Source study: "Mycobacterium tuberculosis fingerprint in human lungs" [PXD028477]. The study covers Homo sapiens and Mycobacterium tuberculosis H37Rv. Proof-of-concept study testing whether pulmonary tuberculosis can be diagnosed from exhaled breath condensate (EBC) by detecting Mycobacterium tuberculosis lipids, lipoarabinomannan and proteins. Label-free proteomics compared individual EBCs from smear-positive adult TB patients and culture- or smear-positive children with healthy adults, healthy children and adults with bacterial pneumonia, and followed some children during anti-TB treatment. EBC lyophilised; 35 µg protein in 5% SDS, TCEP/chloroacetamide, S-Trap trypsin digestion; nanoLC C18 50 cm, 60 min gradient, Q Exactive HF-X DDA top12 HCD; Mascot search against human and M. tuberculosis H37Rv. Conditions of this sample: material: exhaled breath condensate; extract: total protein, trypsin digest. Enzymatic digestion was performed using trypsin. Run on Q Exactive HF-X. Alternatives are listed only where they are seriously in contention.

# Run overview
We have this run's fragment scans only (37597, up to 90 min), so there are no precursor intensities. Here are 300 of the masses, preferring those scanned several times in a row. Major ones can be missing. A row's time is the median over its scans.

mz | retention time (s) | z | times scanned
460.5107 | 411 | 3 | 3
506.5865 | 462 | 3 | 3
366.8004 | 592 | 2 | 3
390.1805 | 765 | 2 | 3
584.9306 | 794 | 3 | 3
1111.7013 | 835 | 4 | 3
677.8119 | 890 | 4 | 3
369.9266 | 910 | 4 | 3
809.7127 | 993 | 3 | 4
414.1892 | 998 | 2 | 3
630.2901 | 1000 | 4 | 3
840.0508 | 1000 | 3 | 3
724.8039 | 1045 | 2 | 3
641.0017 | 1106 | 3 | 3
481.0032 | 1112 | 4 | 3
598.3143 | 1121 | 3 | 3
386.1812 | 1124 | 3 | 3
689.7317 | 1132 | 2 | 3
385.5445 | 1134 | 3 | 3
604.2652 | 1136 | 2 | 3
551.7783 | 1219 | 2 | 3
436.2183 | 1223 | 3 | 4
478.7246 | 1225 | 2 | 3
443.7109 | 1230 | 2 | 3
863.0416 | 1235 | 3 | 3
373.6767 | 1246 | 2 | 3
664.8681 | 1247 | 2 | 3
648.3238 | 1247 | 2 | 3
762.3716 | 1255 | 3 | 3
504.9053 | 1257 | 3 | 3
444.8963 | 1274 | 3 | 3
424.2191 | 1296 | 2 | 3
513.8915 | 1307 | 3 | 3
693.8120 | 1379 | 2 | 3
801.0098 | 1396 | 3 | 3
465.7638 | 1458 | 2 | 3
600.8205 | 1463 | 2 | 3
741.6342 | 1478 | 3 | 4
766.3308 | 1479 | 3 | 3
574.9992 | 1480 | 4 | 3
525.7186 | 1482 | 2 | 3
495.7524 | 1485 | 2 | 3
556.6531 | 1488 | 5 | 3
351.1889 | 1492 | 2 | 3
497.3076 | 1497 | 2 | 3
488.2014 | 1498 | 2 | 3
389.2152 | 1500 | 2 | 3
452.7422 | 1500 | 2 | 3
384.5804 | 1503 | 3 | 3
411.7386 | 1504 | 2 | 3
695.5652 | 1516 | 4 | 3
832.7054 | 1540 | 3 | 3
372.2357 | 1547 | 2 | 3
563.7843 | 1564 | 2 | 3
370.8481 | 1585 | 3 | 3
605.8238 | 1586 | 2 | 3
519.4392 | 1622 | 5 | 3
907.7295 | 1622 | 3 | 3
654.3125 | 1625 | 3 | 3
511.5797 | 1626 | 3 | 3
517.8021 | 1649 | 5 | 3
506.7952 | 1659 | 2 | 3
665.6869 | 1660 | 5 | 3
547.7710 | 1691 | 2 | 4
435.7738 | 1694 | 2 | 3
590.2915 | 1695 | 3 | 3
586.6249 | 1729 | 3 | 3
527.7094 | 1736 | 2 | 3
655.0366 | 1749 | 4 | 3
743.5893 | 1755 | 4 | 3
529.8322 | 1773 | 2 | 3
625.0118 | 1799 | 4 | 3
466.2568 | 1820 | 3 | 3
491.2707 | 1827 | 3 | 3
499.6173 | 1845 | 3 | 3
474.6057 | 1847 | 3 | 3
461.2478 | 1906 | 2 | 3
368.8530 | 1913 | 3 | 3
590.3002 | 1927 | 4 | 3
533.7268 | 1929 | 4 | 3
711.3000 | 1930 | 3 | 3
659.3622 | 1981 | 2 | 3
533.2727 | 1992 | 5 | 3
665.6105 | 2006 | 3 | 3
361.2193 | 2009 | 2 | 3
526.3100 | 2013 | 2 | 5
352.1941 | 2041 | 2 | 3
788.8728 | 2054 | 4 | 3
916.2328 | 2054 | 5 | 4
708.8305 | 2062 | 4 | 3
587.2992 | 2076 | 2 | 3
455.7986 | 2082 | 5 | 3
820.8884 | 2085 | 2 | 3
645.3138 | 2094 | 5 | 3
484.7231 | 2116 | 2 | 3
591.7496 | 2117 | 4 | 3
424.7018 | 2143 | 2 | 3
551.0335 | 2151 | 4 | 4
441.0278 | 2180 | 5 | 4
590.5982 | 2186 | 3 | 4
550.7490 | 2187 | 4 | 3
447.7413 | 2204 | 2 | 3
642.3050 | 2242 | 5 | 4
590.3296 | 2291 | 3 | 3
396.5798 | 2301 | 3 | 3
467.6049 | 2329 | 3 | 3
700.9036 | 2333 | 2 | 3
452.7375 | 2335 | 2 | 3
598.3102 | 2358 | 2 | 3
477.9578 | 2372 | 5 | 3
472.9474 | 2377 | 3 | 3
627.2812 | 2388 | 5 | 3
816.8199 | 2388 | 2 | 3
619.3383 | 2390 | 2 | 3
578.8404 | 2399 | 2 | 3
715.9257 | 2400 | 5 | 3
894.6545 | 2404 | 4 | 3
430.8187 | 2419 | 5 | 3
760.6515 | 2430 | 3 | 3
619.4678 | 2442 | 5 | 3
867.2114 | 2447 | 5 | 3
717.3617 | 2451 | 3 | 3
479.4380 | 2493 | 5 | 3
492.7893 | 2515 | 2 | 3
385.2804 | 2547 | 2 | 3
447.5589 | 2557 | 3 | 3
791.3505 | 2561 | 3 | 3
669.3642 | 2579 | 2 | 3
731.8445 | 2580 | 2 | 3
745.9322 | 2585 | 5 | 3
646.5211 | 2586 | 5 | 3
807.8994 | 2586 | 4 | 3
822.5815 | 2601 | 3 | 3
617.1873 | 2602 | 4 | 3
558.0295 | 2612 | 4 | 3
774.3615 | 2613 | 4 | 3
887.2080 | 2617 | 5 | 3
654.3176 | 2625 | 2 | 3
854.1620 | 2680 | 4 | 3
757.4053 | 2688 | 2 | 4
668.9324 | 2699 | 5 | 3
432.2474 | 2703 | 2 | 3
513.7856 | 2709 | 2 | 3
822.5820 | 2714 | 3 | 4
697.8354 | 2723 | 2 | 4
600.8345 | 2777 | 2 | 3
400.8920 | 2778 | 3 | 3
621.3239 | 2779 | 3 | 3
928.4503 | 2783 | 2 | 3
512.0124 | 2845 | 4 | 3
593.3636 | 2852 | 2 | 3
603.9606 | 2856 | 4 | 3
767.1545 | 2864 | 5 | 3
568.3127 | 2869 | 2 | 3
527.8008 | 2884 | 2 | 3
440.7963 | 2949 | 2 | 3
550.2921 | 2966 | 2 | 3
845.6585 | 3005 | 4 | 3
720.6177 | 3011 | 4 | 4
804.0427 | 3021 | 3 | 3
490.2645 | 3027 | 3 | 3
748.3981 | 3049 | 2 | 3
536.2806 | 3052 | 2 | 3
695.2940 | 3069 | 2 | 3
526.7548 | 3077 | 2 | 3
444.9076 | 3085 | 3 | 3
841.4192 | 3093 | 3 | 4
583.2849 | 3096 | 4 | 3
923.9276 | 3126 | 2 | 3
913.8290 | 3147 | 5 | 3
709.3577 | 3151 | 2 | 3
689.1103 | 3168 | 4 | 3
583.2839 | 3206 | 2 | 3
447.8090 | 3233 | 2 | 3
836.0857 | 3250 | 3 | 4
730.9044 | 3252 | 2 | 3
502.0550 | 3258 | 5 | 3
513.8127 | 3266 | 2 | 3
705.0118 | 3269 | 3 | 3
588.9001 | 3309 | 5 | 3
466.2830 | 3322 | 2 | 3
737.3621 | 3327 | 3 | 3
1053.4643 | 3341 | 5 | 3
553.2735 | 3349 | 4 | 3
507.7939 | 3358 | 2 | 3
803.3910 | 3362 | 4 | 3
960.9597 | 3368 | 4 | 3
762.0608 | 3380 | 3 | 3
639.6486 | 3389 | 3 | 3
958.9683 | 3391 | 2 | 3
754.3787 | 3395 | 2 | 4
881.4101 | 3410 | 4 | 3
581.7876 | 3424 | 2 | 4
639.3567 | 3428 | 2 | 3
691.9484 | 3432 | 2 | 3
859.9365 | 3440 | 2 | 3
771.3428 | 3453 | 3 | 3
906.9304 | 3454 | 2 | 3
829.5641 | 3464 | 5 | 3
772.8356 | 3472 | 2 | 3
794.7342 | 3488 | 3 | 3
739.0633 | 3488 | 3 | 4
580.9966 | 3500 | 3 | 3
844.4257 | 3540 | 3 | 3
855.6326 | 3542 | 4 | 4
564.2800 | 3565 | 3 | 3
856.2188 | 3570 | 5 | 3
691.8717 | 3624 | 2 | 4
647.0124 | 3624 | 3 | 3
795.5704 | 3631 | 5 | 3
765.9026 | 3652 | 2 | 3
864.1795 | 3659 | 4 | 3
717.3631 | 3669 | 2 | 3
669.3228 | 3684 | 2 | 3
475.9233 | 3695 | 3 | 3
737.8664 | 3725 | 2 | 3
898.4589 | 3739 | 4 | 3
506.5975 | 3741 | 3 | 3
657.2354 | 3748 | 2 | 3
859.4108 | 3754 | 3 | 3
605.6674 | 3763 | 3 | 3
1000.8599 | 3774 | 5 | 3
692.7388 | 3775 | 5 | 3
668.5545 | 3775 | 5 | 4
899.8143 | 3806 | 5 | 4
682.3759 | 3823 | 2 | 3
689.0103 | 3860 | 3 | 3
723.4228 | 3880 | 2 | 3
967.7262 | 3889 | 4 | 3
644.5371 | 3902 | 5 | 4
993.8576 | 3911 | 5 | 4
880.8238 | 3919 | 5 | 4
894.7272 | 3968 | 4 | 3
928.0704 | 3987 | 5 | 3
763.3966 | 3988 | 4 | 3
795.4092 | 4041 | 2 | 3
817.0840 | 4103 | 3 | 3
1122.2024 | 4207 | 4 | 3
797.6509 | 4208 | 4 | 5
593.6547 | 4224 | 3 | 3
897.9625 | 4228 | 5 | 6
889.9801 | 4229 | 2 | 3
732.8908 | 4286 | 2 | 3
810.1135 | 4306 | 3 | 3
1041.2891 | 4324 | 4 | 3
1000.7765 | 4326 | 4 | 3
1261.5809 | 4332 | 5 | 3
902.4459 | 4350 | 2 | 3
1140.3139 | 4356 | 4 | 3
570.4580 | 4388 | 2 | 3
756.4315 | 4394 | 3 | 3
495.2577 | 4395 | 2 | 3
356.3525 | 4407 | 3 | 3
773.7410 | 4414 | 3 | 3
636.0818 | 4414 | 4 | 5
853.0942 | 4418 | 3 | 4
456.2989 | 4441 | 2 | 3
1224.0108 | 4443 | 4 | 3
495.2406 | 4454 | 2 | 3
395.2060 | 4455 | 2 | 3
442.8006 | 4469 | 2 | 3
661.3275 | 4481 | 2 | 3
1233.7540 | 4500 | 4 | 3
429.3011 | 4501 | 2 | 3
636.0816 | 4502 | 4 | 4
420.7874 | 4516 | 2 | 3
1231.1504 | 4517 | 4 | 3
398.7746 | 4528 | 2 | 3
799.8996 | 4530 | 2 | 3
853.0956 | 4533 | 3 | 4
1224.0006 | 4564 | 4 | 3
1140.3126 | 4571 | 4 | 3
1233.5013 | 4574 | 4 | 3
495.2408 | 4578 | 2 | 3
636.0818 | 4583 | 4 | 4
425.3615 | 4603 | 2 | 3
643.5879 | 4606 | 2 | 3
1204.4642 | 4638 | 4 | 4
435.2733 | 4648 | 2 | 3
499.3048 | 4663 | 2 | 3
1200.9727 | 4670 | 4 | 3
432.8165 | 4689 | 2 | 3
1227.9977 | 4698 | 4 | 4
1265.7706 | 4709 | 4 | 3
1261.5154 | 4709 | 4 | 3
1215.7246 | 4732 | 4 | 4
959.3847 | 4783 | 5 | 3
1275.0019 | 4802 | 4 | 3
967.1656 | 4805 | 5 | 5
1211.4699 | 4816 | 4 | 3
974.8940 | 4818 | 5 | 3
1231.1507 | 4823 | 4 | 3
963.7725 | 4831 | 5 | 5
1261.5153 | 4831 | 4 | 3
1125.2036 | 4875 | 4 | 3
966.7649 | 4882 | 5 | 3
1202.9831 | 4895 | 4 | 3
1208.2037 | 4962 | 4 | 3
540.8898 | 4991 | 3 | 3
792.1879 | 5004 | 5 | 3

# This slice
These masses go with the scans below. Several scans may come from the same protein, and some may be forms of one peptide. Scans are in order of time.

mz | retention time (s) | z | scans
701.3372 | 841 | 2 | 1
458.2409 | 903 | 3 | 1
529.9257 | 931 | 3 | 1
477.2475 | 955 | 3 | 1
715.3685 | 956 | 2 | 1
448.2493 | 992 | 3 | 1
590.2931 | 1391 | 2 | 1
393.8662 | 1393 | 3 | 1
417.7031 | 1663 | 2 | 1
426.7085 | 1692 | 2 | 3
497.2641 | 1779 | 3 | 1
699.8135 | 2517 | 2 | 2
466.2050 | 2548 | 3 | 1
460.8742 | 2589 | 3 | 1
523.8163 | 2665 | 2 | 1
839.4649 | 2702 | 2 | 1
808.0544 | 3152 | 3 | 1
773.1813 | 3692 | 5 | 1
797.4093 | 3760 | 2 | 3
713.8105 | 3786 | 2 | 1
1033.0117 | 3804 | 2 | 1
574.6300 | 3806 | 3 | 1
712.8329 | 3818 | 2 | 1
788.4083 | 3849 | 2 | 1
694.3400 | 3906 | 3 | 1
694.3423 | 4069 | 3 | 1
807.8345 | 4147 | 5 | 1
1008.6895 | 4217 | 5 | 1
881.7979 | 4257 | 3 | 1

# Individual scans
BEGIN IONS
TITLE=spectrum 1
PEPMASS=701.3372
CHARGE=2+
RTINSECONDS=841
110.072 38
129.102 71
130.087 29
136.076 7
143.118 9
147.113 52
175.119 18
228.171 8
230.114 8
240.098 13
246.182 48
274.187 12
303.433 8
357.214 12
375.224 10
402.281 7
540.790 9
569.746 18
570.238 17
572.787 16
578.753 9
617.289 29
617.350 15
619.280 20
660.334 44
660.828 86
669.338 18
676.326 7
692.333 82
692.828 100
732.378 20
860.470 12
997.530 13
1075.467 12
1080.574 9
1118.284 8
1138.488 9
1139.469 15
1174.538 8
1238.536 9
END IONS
Call: QEM[+15.9949]HKDLEEVK
Conf.: secure
Annotation:
- prec-NH3++, 692.828
- prec-H2O++, 692.333
- y1-H2O, 129.102
- y1, 147.113
- y2, 246.182
- imm. H, 110.072
- y1-NH3, 130.087
- y6, 732.378
- b10-H2O++, 619.280
- prec-CH4SO++, 669.338
- b9-H2O++, 569.746
- b9-NH3++, 570.238
- y9++, 572.787
- y5, 617.350
- b9-NH3, 1139.469
- b2-H2O, 240.098
- y8, 997.530
- y7, 860.470
- y3-H2O, 357.214
- y3, 375.224
- y9-CH4SO++, 540.790
- b9++, 578.753
- b9-H2O, 1138.488
- y9-CH4SO, 1080.574
- b10-NH3, 1238.536
- a2, 230.114
- y2-H2O, 228.171

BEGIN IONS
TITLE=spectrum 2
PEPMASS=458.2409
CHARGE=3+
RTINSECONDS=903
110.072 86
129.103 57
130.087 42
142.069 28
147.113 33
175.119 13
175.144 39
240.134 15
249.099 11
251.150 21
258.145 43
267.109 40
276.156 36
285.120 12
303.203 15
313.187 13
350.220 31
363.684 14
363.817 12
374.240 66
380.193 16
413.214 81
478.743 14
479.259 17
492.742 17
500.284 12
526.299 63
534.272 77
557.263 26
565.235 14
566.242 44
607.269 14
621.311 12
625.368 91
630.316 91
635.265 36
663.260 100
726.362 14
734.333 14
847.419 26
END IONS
Call: QVNAIVDEVEEK
Conf.: favoured
Protein: Ribosomal silencing factor RsfS (rsfS, O86327, Mycobacterium tuberculosis), if the peptide is right
Annotation:
- b6, 625.368
- b4, 413.214
- b5, 526.299
- y1-H2O, 129.103
- y2-H2O, 258.145
- y1-NH3, 130.087
- y2, 276.156
- y1, 147.113

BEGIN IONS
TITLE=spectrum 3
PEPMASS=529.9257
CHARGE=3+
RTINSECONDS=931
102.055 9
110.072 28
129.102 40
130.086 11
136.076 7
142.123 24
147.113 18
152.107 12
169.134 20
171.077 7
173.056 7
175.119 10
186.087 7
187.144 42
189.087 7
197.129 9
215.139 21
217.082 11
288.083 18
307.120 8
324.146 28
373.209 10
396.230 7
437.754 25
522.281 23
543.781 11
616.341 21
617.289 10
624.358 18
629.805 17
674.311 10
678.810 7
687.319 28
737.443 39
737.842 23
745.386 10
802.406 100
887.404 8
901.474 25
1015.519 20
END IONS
Call: LTDGDANVGESRPEK
Conf.: secure
Annotation:
- y7, 802.406
- a2, 187.144
- y1-H2O, 129.102
- y13++, 687.319
- y8, 901.474
- y14++, 737.842
- y5, 616.341
- b2, 215.139
- y9, 1015.519
- int DGD, 288.083
- y1, 147.113
- y12++, 629.805
- y10++, 543.781
- int TD, 217.082
- y1-NH3, 130.086
- y6, 745.386
- y3, 373.209
- imm. E, 102.055
- b2-H2O, 197.129
- int TD-CO, 189.087
- y13-NH3++, 678.810
- int AN, 186.087
- int DG, 173.056

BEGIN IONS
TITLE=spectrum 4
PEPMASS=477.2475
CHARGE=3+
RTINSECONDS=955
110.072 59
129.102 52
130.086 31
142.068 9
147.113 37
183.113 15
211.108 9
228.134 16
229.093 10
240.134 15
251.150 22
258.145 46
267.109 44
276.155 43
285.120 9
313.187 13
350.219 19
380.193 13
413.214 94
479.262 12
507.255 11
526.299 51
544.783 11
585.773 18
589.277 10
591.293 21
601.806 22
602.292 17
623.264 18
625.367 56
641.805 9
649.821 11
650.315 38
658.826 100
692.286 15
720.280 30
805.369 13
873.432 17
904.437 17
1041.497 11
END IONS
Call: QVNAIVDE[+57.0215]VEEK
Conf.: outside chance
Could also be: QVNAIVDEVE[+57.0215]EK (outside chance); QVNAIVD[+57.0215]EVEEK (outside chance)
Protein: Ribosomal silencing factor RsfS (rsfS, O86327, Mycobacterium tuberculosis), if the peptide is right
Annotation under the best match:
- b4, 413.214
- b6, 625.367
- y1-H2O, 129.102
- b5, 526.299
- y2-H2O, 258.145
- y2, 276.155
- y1, 147.113
- y1-NH3, 130.086
- y10++, 601.806
- y7, 904.437
- b2, 228.134
- y6, 805.369
- y9++, 544.783
- b2-NH3, 211.108

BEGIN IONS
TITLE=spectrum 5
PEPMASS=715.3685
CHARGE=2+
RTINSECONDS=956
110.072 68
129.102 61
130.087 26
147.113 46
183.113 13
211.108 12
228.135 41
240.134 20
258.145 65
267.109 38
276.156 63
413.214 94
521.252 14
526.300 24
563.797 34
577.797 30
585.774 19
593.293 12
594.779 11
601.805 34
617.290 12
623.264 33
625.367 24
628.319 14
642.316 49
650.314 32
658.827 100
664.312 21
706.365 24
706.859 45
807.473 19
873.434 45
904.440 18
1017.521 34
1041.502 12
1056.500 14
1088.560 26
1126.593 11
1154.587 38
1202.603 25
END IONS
Call: QVNAIVDEVE[+57.0215]EK
Conf.: outside chance
Could also be: QVNAIVDE[+57.0215]VEEK (outside chance); QVNAIVD[+57.0215]EVEEK (outside chance)
Protein: Ribosomal silencing factor RsfS (rsfS, O86327, Mycobacterium tuberculosis), if the peptide is right
Annotation under the best match:
- b4, 413.214
- y2-H2O, 258.145
- y2, 276.156
- y1-H2O, 129.102
- y11-H2O++, 642.316
- y1, 147.113
- prec-NH3++, 706.859
- b2, 228.135
- b10, 1154.587
- y8, 1017.521
- y10++, 601.805
- y1-NH3, 130.087
- y9, 1088.560
- y10, 1202.603
- b6, 625.367
- b5, 526.300
- prec-H2O++, 706.365
- y7, 904.440
- b2-NH3, 211.108
- y10-NH3++, 593.293

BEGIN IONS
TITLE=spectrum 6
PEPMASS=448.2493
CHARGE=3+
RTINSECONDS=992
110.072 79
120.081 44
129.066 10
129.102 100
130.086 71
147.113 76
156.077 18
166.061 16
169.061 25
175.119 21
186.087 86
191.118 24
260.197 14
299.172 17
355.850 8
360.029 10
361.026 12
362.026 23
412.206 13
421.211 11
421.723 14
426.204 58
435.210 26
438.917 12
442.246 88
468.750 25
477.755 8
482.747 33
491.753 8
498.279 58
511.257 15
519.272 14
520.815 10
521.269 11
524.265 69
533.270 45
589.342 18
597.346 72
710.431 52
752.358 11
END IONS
Call: [+27.9949]-HHRPGQQITLK
Conf.: probable
Annotation:
- y1-H2O, 129.102
- prec-H2O+++, 442.246
- int GQ, 186.087
- imm. H, 110.072
- y1, 147.113
- y1-NH3, 130.086
- b7-H2O++, 426.204
- b9-H2O++, 533.270
- b8-H2O++, 482.747
- b7++, 435.210
- y10++, 589.342
- b1, 166.061
- y2, 260.197
- y9++, 520.815
- b8++, 491.753

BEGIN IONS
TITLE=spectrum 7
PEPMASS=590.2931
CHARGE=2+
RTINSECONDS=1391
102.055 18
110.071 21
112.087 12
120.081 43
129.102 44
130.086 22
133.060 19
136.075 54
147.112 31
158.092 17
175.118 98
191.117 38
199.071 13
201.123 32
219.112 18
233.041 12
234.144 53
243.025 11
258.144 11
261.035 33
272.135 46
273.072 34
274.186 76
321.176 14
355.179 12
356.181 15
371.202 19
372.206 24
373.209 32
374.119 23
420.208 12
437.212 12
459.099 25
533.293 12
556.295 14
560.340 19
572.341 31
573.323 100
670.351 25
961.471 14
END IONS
Call: AFYQHLADSK
Conf.: secure
Annotation:
- imm. Y, 136.075
- y2, 234.144
- y1-H2O, 129.102
- imm. F, 120.081
- a2, 191.117
- y1, 147.112
- y6, 670.351
- y1-NH3, 130.086
- imm. H, 110.071
- b2, 219.112
- y8, 961.471
- y5, 533.293
- y4, 420.208
- int HLAD, 437.212
- y5-H2O++, 258.144

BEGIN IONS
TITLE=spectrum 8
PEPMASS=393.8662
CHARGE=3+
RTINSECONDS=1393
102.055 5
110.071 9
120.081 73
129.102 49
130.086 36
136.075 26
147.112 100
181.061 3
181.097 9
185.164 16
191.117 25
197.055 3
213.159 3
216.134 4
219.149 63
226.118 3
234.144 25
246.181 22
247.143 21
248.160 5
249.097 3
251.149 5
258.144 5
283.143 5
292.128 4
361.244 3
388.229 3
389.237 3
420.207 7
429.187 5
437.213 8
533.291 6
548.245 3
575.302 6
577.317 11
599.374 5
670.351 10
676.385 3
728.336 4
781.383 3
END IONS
Same neutral mass as scan 7, in a different charge state and at about the same time. Recurring here: scan 7's y1, y2, y4, y5 and y6.
Call: AFYQHLADSK
Conf.: secure
Annotation:
- y1, 147.112
- imm. F, 120.081
- y1-H2O, 129.102
- y1-NH3, 130.086
- imm. Y, 136.075
- a2, 191.117
- y2, 234.144
- y6, 670.351
- imm. H, 110.071
- int HLAD, 437.213
- y4, 420.207
- y5, 533.291
- int YQH, 429.187
- int HL, 251.149
- y5-H2O++, 258.144
- y2-H2O, 216.134
- int YQ, 292.128
- y7-NH3, 781.383

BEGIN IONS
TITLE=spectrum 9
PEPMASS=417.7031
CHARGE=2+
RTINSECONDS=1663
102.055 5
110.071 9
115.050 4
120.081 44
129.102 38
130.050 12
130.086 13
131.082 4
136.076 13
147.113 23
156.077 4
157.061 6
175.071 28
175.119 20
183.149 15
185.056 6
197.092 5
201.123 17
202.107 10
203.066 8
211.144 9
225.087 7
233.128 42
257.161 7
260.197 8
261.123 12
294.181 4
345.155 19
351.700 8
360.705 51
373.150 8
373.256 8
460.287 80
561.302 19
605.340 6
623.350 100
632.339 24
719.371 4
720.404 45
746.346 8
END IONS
Call: DSAD[-18.0106]GFLK
Conf.: probable
Annotation:
- imm. F, 120.081
- y1-H2O, 129.102
- a2, 175.071
- y6, 632.339
- y1, 147.113
- y5, 561.302
- y1-NH3, 130.086
- y2, 260.197
- int AD[-18.0106]GF, 373.150
- b2, 203.066
- b2-H2O, 185.056
- y7, 719.371

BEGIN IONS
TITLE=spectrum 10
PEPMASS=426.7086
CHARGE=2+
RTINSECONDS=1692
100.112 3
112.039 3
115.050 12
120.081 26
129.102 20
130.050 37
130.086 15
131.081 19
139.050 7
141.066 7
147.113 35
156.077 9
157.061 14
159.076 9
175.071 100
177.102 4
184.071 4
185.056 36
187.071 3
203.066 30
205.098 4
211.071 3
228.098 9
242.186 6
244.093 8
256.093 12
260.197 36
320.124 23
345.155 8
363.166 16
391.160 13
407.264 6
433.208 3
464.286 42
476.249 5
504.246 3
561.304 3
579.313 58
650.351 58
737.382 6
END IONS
Compared with scan 9, this peptide measures about 18.01 Da heavier. The peaks in common include that scan's b2, y1 and y2. Shifted by that mass: that scan's y5 to 579.313, y6 to 650.351, y7 to 737.382.
Call: DSADGFLK
Conf.: secure
Annotation:
- a2, 175.071
- y5, 579.313
- y6, 650.351
- y4, 464.286
- y2, 260.197
- b2-H2O, 185.056
- y1, 147.113
- b2, 203.066
- imm. F, 120.081
- int DGF, 320.124
- y1-H2O, 129.102
- int SA-CO, 131.081
- y1-NH3, 130.086
- int ADGF, 391.160
- b3-H2O, 256.093
- int SA, 159.076
- int ADG, 244.093
- int SA-H2O, 141.066
- y2-H2O, 242.186
- y7, 737.382
- y3, 407.264
- int GF, 205.098
- int GF-CO, 177.102
- y5-H2O, 561.304
- int AD, 187.071
- int DGFL, 433.208

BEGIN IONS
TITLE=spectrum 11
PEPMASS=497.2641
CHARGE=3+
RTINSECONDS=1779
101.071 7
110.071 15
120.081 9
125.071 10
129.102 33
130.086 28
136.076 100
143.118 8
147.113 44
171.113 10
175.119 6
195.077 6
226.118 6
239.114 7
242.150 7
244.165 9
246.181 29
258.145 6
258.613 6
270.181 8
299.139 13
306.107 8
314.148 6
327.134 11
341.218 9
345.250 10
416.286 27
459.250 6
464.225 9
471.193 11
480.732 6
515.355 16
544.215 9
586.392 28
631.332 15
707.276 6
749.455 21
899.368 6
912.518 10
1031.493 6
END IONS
Call: NPQTHYYAVAVVK
Conf.: secure
Annotation:
- imm. Y, 136.076
- y1, 147.113
- y1-H2O, 129.102
- y2, 246.181
- y1-NH3, 130.086
- y6, 586.392
- y4, 416.286
- y7, 749.455
- y5, 515.355
- imm. H, 110.071
- y11-NH3++, 631.332
- int YY-CO, 299.139
- int YY, 327.134
- y3, 345.250
- int AV, 171.113
- y8, 912.518
- int PQTH, 464.225
- int AVAV, 341.218
- int AV-CO, 143.118
- int VAV, 270.181
- imm. Q, 101.071
- int TH, 239.114
- int AVA, 242.150
- int PQ, 226.118
- y12+++, 459.250
- b2-NH3, 195.077

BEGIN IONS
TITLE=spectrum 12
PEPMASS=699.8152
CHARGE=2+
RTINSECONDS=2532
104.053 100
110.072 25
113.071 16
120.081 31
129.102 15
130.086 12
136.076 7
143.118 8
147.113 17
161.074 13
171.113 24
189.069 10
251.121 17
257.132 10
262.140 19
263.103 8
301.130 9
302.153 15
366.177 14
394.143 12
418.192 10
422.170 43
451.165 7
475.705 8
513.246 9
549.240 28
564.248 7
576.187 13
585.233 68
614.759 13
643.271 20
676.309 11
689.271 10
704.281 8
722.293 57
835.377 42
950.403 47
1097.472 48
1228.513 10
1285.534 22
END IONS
Call: LGMFDLHYC[+57.0215]DK
Conf.: secure
Annotation:
- imm. M, 104.053
- y4, 585.233
- y5, 722.293
- y8, 1097.472
- y7, 950.403
- y3, 422.170
- y6, 835.377
- imm. F, 120.081
- y8++, 549.240
- imm. H, 110.072
- b2, 171.113
- y10, 1285.534
- y10++, 643.271
- y2, 262.140
- y1, 147.113
- b3, 302.153
- y1-H2O, 129.102
- int DLH, 366.177
- int GM-CO, 161.074
- y9++, 614.759
- int HYC[+57.0215]D, 576.187
- y1-NH3, 130.086
- int MFD, 394.143
- y9, 1228.513
- int GM, 189.069
- y6++, 418.192
- int FDLH, 513.246
- int HY, 301.130
- a2, 143.118
- int FD, 263.103
- y7++, 475.705
- y5-H2O, 704.281
- imm. Y, 136.076
- b5, 564.248
- int GMFD, 451.165

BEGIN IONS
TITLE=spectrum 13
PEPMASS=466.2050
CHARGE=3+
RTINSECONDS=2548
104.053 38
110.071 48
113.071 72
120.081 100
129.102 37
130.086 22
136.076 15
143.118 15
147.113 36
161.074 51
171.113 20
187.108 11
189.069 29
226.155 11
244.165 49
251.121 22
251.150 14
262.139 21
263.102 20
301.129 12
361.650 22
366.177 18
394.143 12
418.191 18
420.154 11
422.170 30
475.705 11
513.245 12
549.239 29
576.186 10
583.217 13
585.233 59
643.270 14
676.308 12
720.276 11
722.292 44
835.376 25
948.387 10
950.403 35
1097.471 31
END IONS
Call: no confident match

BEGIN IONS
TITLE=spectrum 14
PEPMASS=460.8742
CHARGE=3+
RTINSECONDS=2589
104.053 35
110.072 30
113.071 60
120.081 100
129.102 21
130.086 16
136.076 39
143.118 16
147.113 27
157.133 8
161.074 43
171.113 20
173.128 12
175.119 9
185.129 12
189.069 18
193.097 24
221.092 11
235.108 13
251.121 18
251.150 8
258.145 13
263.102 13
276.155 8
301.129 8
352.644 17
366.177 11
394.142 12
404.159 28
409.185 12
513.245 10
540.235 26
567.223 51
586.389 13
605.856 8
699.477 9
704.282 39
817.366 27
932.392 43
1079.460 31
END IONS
Against scan 12, this peptide measures about 18.02 Da lighter. Shared peaks include scan 12's b2 and y1. Moved by the same mass, divided by the ion's charge: that scan's y3 to 404.159, y4 to 567.223, y5 to 704.282, y6 to 817.366, y6++ to 409.185.
Call: LGMFDLHYC[+57.0215]D[-18.0106]K
Conf.: probable
Annotation:
- imm. F, 120.081
- y4, 567.223
- int GM-CO, 161.074
- y7, 932.392
- y5, 704.282
- imm. Y, 136.076
- imm. M, 104.053
- y8, 1079.460
- imm. H, 110.072
- y3, 404.159
- y6, 817.366
- y1, 147.113
- y8++, 540.235
- y1-H2O, 129.102
- b2, 171.113
- int GM, 189.069
- y5++, 352.644
- a2, 143.118
- y1-NH3, 130.086
- int FD, 263.102
- int FD-CO, 235.108
- y6++, 409.185
- int MFD, 394.142
- int DLH, 366.177
- int FDLH, 513.245
- int LH, 251.150
- int HY, 301.129

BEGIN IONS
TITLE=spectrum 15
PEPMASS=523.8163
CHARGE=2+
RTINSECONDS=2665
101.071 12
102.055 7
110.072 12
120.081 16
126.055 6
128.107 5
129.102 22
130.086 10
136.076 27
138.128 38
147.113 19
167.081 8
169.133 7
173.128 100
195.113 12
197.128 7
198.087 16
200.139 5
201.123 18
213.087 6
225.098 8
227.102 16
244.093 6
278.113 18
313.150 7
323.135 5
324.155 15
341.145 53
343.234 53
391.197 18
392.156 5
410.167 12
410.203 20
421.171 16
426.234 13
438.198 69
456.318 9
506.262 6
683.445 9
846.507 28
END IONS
Call: TVYNLLPVK
Conf.: secure
Annotation:
- a2, 173.128
- y3, 343.234
- y7, 846.507
- imm. Y, 136.076
- y1-H2O, 129.102
- y1, 147.113
- int YNL, 391.197
- b2, 201.123
- y1-NH3, 130.086
- y6, 683.445
- y4, 456.318

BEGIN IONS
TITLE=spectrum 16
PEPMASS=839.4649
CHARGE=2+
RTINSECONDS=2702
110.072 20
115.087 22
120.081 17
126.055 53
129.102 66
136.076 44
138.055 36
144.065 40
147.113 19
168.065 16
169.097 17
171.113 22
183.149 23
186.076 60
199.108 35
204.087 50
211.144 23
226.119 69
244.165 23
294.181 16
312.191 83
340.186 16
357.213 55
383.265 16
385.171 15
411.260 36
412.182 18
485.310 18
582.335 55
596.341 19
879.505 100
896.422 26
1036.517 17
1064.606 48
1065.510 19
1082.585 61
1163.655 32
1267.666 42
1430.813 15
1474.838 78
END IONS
Call: no peptide assigned

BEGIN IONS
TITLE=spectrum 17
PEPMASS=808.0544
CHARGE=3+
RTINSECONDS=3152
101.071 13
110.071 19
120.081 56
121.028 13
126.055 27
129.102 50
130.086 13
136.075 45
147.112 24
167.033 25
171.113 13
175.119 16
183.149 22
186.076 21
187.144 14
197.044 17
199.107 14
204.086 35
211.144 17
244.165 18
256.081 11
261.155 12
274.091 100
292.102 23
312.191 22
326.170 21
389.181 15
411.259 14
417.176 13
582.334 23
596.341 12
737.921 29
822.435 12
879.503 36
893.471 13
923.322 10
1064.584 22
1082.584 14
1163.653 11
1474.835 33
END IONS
Call: TPIVGQPSIPGGPVR, carrying O-linked sugar of composition HexNAc1Hex1NeuAc2 (+947.323 Da) at an undetermined site
Conf.: probable
Annotation:
- oxonium NeuAc-H2O, 274.091
- y9, 879.503
- oxonium HexNAc, 204.086
- Y0, 1474.835
- Y0++, 737.921
- oxonium NeuAc, 292.102
- y6, 582.334
- int PI-CO, 183.149
- y11, 1064.584
- b3, 312.191
- oxonium HexNAc-H2O, 186.076
- int PI, 211.144
- y1, 175.119
- b4, 411.259
- b2, 199.107
- a2, 171.113
- imm. Q, 101.071
- b6, 596.341
- y12, 1163.653

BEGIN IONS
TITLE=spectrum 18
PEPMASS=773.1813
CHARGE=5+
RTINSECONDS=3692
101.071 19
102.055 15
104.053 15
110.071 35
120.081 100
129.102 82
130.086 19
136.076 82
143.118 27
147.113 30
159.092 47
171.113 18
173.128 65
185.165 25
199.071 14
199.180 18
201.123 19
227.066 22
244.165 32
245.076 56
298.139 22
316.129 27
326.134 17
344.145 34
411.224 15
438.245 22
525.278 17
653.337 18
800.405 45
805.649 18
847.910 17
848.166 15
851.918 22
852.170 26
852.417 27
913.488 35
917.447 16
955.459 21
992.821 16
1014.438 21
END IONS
Call: EDVIWELLNHAQEHFGK[+58.0055]DKPDNFQLFQSPHGK
Conf.: outside chance
Could also be: EDVIWELLNHAQEHFGKDK[+58.0055]PDNFQLFQSPHGK (outside chance)
Annotation under the best match:
- imm. F, 120.081
- y1-H2O, 129.102
- b2, 245.076
- imm. W, 159.092
- y7, 800.405
- y8, 913.488
- imm. H, 110.071
- b3, 344.145
- y1, 147.113
- int WE, 316.129
- y4, 438.245
- b2-H2O, 227.066
- y24+++, 955.459
- y1-NH3, 130.086
- imm. Q, 101.071
- y6, 653.337
- b3-H2O, 326.134
- y5, 525.278
- y23+++, 917.447
- a1, 102.055

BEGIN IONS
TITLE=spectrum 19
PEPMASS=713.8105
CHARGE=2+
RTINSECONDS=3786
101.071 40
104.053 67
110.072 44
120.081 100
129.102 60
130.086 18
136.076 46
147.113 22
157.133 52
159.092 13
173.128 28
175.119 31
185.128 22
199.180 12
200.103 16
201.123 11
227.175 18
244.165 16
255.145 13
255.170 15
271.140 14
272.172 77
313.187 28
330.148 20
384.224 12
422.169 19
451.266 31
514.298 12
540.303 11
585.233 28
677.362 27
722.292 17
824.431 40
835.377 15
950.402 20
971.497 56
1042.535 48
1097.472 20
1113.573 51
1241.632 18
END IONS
Against scan 12, the neutral mass is about 27.99 Da heavier. The peaks in common include that scan's y1, y3, y4, y5, y6, y7 and y8. Shifted by that mass: that scan's b3 to 330.148.
Call: [+27.9949]-LGMFDLHYC[+57.0215]DK
Conf.: favoured
Annotation:
- imm. F, 120.081
- imm. M, 104.053
- y1-H2O, 129.102
- imm. Y, 136.076
- imm. H, 110.072
- y4, 585.233
- y1, 147.113
- y8, 1097.472
- y7, 950.402
- b3, 330.148
- y3, 422.169
- y1-NH3, 130.086
- y5, 722.292
- y6, 835.377

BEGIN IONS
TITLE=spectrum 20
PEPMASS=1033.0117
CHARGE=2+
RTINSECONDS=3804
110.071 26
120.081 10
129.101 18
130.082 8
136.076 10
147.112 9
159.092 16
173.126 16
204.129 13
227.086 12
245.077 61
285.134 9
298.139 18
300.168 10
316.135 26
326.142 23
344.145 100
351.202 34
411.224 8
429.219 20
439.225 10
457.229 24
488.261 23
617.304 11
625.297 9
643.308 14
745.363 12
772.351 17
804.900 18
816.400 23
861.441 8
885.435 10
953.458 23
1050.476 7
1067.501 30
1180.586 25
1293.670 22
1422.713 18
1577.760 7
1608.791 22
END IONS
Call: EDVIWELLNHAQEHFGK
Conf.: secure
Annotation:
- b3, 344.145
- b2, 245.077
- y3, 351.202
- y9, 1067.501
- imm. H, 110.071
- y10, 1180.586
- b4, 457.229
- y7, 816.400
- y8, 953.458
- y4, 488.261
- y11, 1293.670
- y13, 1608.791
- y1-H2O, 129.101
- y13++, 804.900
- y12, 1422.713
- b6, 772.351
- imm. W, 159.092
- b5, 643.308
- y6, 745.363
- y5, 617.304
- int IW, 300.168
- b7, 885.435
- imm. F, 120.081
- y1, 147.112
- b5-H2O, 625.297
- int HF, 285.134
- y14++, 861.441
- y9-NH3, 1050.476
- b13, 1577.760

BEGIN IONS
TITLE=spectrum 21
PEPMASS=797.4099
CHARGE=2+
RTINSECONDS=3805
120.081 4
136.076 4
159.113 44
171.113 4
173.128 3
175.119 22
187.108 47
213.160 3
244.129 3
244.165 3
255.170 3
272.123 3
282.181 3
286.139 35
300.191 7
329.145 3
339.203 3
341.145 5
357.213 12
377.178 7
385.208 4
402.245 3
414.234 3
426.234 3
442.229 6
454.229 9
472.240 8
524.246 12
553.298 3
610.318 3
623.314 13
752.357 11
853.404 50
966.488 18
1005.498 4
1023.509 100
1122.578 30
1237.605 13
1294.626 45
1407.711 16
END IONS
Call: SVLGDVGITEVFSDR
Conf.: secure
Annotation:
- y9, 1023.509
- y7, 853.404
- b2, 187.108
- y12, 1294.626
- a2, 159.113
- int LGD, 286.139
- y10, 1122.578
- y1, 175.119
- y8, 966.488
- y13, 1407.711
- y11, 1237.605
- y5, 623.314
- y4, 524.246
- b4, 357.213
- y6, 752.357
- b5-H2O, 454.229
- b5, 472.240
- b3, 300.191
- y3, 377.178
- int VLGD, 385.208
- int LG, 171.113
- imm. F, 120.081
- y9-H2O, 1005.498
- b7-H2O, 610.318
- b4-H2O, 339.203
- int GDV, 272.123
- b3-H2O, 282.181
- int GDVG, 329.145
- int VL, 213.160
- b6-H2O, 553.298

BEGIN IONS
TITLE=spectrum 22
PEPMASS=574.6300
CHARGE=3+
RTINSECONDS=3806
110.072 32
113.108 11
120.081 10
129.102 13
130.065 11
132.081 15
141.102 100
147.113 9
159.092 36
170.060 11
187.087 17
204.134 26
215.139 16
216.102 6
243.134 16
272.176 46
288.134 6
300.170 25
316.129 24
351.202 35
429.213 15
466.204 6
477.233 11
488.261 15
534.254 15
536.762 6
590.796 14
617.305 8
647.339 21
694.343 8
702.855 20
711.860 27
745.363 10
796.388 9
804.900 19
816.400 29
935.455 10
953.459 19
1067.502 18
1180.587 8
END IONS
Against scan 20, the neutral mass is about 343.14 Da lighter. Shared peaks include scan 20's y4, y5, y6, y7, y8, y9, y10 and y13++. Moved by the same mass: that scan's b5 to 300.170 (b2 here), b6 to 429.213 (b3 here).
Call: IWELLNHAQEHFGK
Conf.: secure
Annotation:
- a2, 272.176
- imm. W, 159.092
- y3, 351.202
- imm. H, 110.072
- y7, 816.400
- y12++, 711.860
- y2, 204.134
- b2, 300.170
- int WE, 316.129
- y11++, 647.339
- y12-H2O++, 702.855
- y13++, 804.900
- y8, 953.459
- y9, 1067.502
- int EL-CO, 215.139
- int EL, 243.134
- y9++, 534.254
- y4, 488.261
- b3, 429.213
- y10++, 590.796
- y1-H2O, 129.102
- y8++, 477.233
- y6, 745.363
- imm. F, 120.081
- y8-H2O, 935.455
- y1, 147.113
- y13-NH3++, 796.388
- y5, 617.305
- y10, 1180.587
- int HAQE, 466.204
- int WE-CO, 288.134

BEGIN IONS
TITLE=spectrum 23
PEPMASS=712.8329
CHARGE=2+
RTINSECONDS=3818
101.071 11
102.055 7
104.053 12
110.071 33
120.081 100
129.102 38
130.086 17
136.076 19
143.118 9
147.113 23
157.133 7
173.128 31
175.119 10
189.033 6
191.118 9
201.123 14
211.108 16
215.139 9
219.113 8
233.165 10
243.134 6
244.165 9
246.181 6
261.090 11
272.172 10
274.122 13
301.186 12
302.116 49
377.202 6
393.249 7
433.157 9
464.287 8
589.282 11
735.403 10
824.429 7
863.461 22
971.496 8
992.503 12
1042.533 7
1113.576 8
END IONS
Call: [+27.9949]-C[+57.0215]LMEGAGDVAFVK
Conf.: probable
Annotation:
- imm. F, 120.081
- b2, 302.116
- y1-H2O, 129.102
- y1, 147.113
- y9, 863.461
- y1-NH3, 130.086
- a2, 274.122
- y10, 992.503
- imm. M, 104.053
- int ME, 261.090
- y7, 735.403
- int AF-CO, 191.118
- b3, 433.157
- int AF, 219.113
- y4, 464.287
- y3, 393.249
- imm. E, 102.055
- y2, 246.181
- b1, 189.033

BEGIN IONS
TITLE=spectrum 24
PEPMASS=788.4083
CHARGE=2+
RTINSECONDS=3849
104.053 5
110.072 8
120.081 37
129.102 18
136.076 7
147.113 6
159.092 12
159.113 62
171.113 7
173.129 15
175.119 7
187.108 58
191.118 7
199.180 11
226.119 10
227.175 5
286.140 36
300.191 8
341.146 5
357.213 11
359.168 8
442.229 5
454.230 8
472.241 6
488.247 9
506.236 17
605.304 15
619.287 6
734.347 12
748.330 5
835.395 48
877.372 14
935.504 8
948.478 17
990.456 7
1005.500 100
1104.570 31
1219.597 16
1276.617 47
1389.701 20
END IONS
Against scan 21, this peptide measures about 18.00 Da lighter. The peaks in common include scan 21's b2, b3, b4, b5 and y1. Moved by the same mass: that scan's y3 to 359.168, y4 to 506.236, y5 to 605.304, y6 to 734.347, y7 to 835.395.
Call: SVLGDVGITEVFSD[-18.0106]R
Conf.: uncertain
Could also be: SVLGDVGITEVFS[-18.0106]DR (outside chance)
Annotation under the best match:
- y9, 1005.500
- a2, 159.113
- b2, 187.108
- y7, 835.395
- y12, 1276.617
- imm. F, 120.081
- int LGD, 286.140
- y10, 1104.570
- y13, 1389.701
- y8, 948.478
- y4, 506.236
- y11, 1219.597
- y5, 605.304
- y6, 734.347
- b4, 357.213
- y3, 359.168
- b5-H2O, 454.230
- b3, 300.191
- int LG, 171.113
- y1, 175.119
- b5, 472.241

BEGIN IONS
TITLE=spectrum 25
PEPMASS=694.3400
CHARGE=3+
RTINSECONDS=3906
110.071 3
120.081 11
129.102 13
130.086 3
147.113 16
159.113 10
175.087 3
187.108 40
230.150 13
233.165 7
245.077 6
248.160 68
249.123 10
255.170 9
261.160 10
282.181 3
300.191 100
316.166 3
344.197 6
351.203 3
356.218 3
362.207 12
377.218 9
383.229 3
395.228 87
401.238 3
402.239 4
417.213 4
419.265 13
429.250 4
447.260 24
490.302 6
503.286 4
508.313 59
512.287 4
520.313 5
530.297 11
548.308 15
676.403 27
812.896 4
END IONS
Call: no reliable match

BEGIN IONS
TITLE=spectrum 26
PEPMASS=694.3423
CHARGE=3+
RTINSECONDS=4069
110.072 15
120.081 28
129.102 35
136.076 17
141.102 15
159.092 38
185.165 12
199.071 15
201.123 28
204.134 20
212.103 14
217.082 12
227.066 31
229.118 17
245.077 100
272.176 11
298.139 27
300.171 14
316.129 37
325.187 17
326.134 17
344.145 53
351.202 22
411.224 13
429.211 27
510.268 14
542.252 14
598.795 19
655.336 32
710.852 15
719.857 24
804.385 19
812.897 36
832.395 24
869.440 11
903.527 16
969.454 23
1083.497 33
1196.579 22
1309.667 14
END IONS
Relative to scan 20, this peptide measures about 16.00 Da heavier. The peaks in common include scan 20's b2, b3 and y3. Shifted by that mass: that scan's y7 to 832.395, y8 to 969.454, y9 to 1083.497, y10 to 1196.579, y11 to 1309.667.
Call: EDVIWELLNHAQEH[+15.9949]FGK
Conf.: favoured
Annotation:
- b2, 245.077
- b3, 344.145
- imm. W, 159.092
- int WE, 316.129
- y13++, 812.897
- y1-H2O, 129.102
- y9, 1083.497
- y11++, 655.336
- b2-H2O, 227.066
- imm. F, 120.081
- int IWE, 429.211
- y7, 832.395
- y12++, 719.857
- y8, 969.454
- y10, 1196.579
- y3, 351.202
- y2, 204.134
- y10++, 598.795
- y13-NH3++, 804.385
- b3-H2O, 326.134
- y12-H2O++, 710.852
- imm. H, 110.072
- int IW, 300.171
- y9++, 542.252
- y11, 1309.667
- a2, 217.082
- y14++, 869.440
- int IW-CO, 272.176

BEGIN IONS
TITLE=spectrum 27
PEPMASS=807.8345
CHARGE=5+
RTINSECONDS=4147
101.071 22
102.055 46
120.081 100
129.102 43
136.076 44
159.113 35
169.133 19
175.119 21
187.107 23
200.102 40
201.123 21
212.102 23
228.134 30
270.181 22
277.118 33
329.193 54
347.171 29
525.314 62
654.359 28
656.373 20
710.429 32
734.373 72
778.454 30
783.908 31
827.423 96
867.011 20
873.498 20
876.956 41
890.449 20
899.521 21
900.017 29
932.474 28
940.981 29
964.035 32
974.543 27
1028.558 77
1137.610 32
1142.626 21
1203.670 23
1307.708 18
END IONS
Call: FEVQVRMPKIITILEEEVQVSVC[+57.0215]GLYTYGKPVPGR
Conf.: secure
Annotation:
- imm. F, 120.081
- y15++, 827.423
- b17++, 1028.558
- y13++, 734.373
- y5, 525.314
- y3, 329.193
- imm. E, 102.055
- imm. Y, 136.076
- y16++, 876.956
- int VS-CO, 159.113
- b2, 277.118
- b16++, 964.035
- y7, 710.429
- y10, 1137.610
- y14++, 783.908
- int VQ, 228.134
- b13++, 778.454
- y17++, 940.981
- b15++ iso1, 900.017
- y12++, 654.359
- y17-NH3++, 932.474
- y9, 974.543
- int VS, 187.107
- imm. Q, 101.071
- b15++, 899.521
- y1, 175.119
- y8, 873.498
- b7, 890.449
- y12, 1307.708

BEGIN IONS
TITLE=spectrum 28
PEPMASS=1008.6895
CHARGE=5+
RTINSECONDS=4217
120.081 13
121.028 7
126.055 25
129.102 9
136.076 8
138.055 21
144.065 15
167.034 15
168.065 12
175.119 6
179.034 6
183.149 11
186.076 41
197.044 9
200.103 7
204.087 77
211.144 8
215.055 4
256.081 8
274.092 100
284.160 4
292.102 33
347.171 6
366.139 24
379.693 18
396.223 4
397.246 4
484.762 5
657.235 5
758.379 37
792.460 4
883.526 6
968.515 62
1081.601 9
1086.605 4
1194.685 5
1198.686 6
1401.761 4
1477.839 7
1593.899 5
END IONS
Call: not identified

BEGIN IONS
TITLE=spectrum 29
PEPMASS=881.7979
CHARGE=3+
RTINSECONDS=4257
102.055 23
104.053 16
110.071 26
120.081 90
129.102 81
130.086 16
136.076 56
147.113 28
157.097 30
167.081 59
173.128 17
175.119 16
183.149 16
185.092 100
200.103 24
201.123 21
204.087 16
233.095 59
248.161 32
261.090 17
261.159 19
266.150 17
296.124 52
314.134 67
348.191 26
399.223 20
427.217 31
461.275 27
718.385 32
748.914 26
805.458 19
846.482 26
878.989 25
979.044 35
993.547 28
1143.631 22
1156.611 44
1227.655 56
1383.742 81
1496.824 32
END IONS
Call: EMPSEISIFLLGVAYFKGQWVTK
Conf.: secure
Annotation:
- int PS, 185.092
- imm. F, 120.081
- y12, 1383.742
- y1-H2O, 129.102
- int PSE, 314.134
- int PS-H2O, 167.081
- a2, 233.095
- y10, 1227.655
- imm. Y, 136.076
- int PSE-H2O, 296.124
- y9, 1156.611
- y17++, 979.044
- y13, 1496.824
- y2, 248.161
- y6, 718.385
- int PSEI, 427.217
- int GV, 157.097
- y8, 993.547
- y1, 147.113
- int ISIF, 461.275
- int SIF, 348.191
- y13++, 748.914
- y7, 846.482
- y15++, 878.989
- a1, 102.055
- y20++, 1143.631
- int IS, 201.123
- int IF, 261.159
- y14++, 805.458
- b2, 261.090
- int IS-CO, 173.128
- imm. M, 104.053
- y1-NH3, 130.086

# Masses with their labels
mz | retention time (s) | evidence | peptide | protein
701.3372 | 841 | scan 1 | QEM[+15.9949]HKDLEEVK | -
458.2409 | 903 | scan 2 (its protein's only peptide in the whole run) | QVNAIVDEVEEK (uncertain) | rsfS, if the peptide is right (rests on one peptide)
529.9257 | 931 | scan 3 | LTDGDANVGESRPEK | -
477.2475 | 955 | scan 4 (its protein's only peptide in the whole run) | QVNAIVDE[+57.0215]VEEK (only a guess) | rsfS, if the peptide is right (rests on one peptide)
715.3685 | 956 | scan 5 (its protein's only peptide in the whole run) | QVNAIVDEVE[+57.0215]EK (only a guess) | rsfS, if the peptide is right (rests on one peptide)
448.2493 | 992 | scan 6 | [+27.9949]-HHRPGQQITLK | -
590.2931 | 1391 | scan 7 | AFYQHLADSK | -
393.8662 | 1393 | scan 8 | AFYQHLADSK | -
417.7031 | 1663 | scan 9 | DSAD[-18.0106]GFLK | -
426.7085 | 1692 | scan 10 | DSADGFLK | -
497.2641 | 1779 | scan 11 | NPQTHYYAVAVVK | -
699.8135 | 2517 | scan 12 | LGMFDLHYC[+57.0215]DK | -
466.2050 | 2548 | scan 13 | not assigned | -
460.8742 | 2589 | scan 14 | LGMFDLHYC[+57.0215]D[-18.0106]K | -
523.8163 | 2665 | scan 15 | TVYNLLPVK | -
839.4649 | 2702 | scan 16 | not assigned | -
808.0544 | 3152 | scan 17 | TPIVGQPSIPGGPVR with O-linked sugar of composition HexNAc1Hex1NeuAc2 (+947.323 Da); the site is not settled | -
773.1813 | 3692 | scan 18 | EDVIWELLNHAQEHFGK[+58.0055]DKPDNFQLFQSPHGK (only a guess) | -
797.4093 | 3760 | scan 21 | SVLGDVGITEVFSDR | -
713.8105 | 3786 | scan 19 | [+27.9949]-LGMFDLHYC[+57.0215]DK (uncertain) | -
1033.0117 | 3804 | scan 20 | EDVIWELLNHAQEHFGK | -
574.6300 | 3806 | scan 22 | IWELLNHAQEHFGK | -
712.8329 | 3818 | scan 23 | [+27.9949]-C[+57.0215]LMEGAGDVAFVK | -
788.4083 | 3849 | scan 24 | SVLGDVGITEVFSD[-18.0106]R (site uncertain) | -
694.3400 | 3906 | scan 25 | not assigned | -
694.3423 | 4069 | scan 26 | EDVIWELLNHAQEH[+15.9949]FGK (uncertain) | -
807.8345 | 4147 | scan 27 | FEVQVRMPKIITILEEEVQVSVC[+57.0215]GLYTYGKPVPGR | -
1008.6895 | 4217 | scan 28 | not assigned | -
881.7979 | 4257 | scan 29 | EMPSEISIFLLGVAYFKGQWVTK | -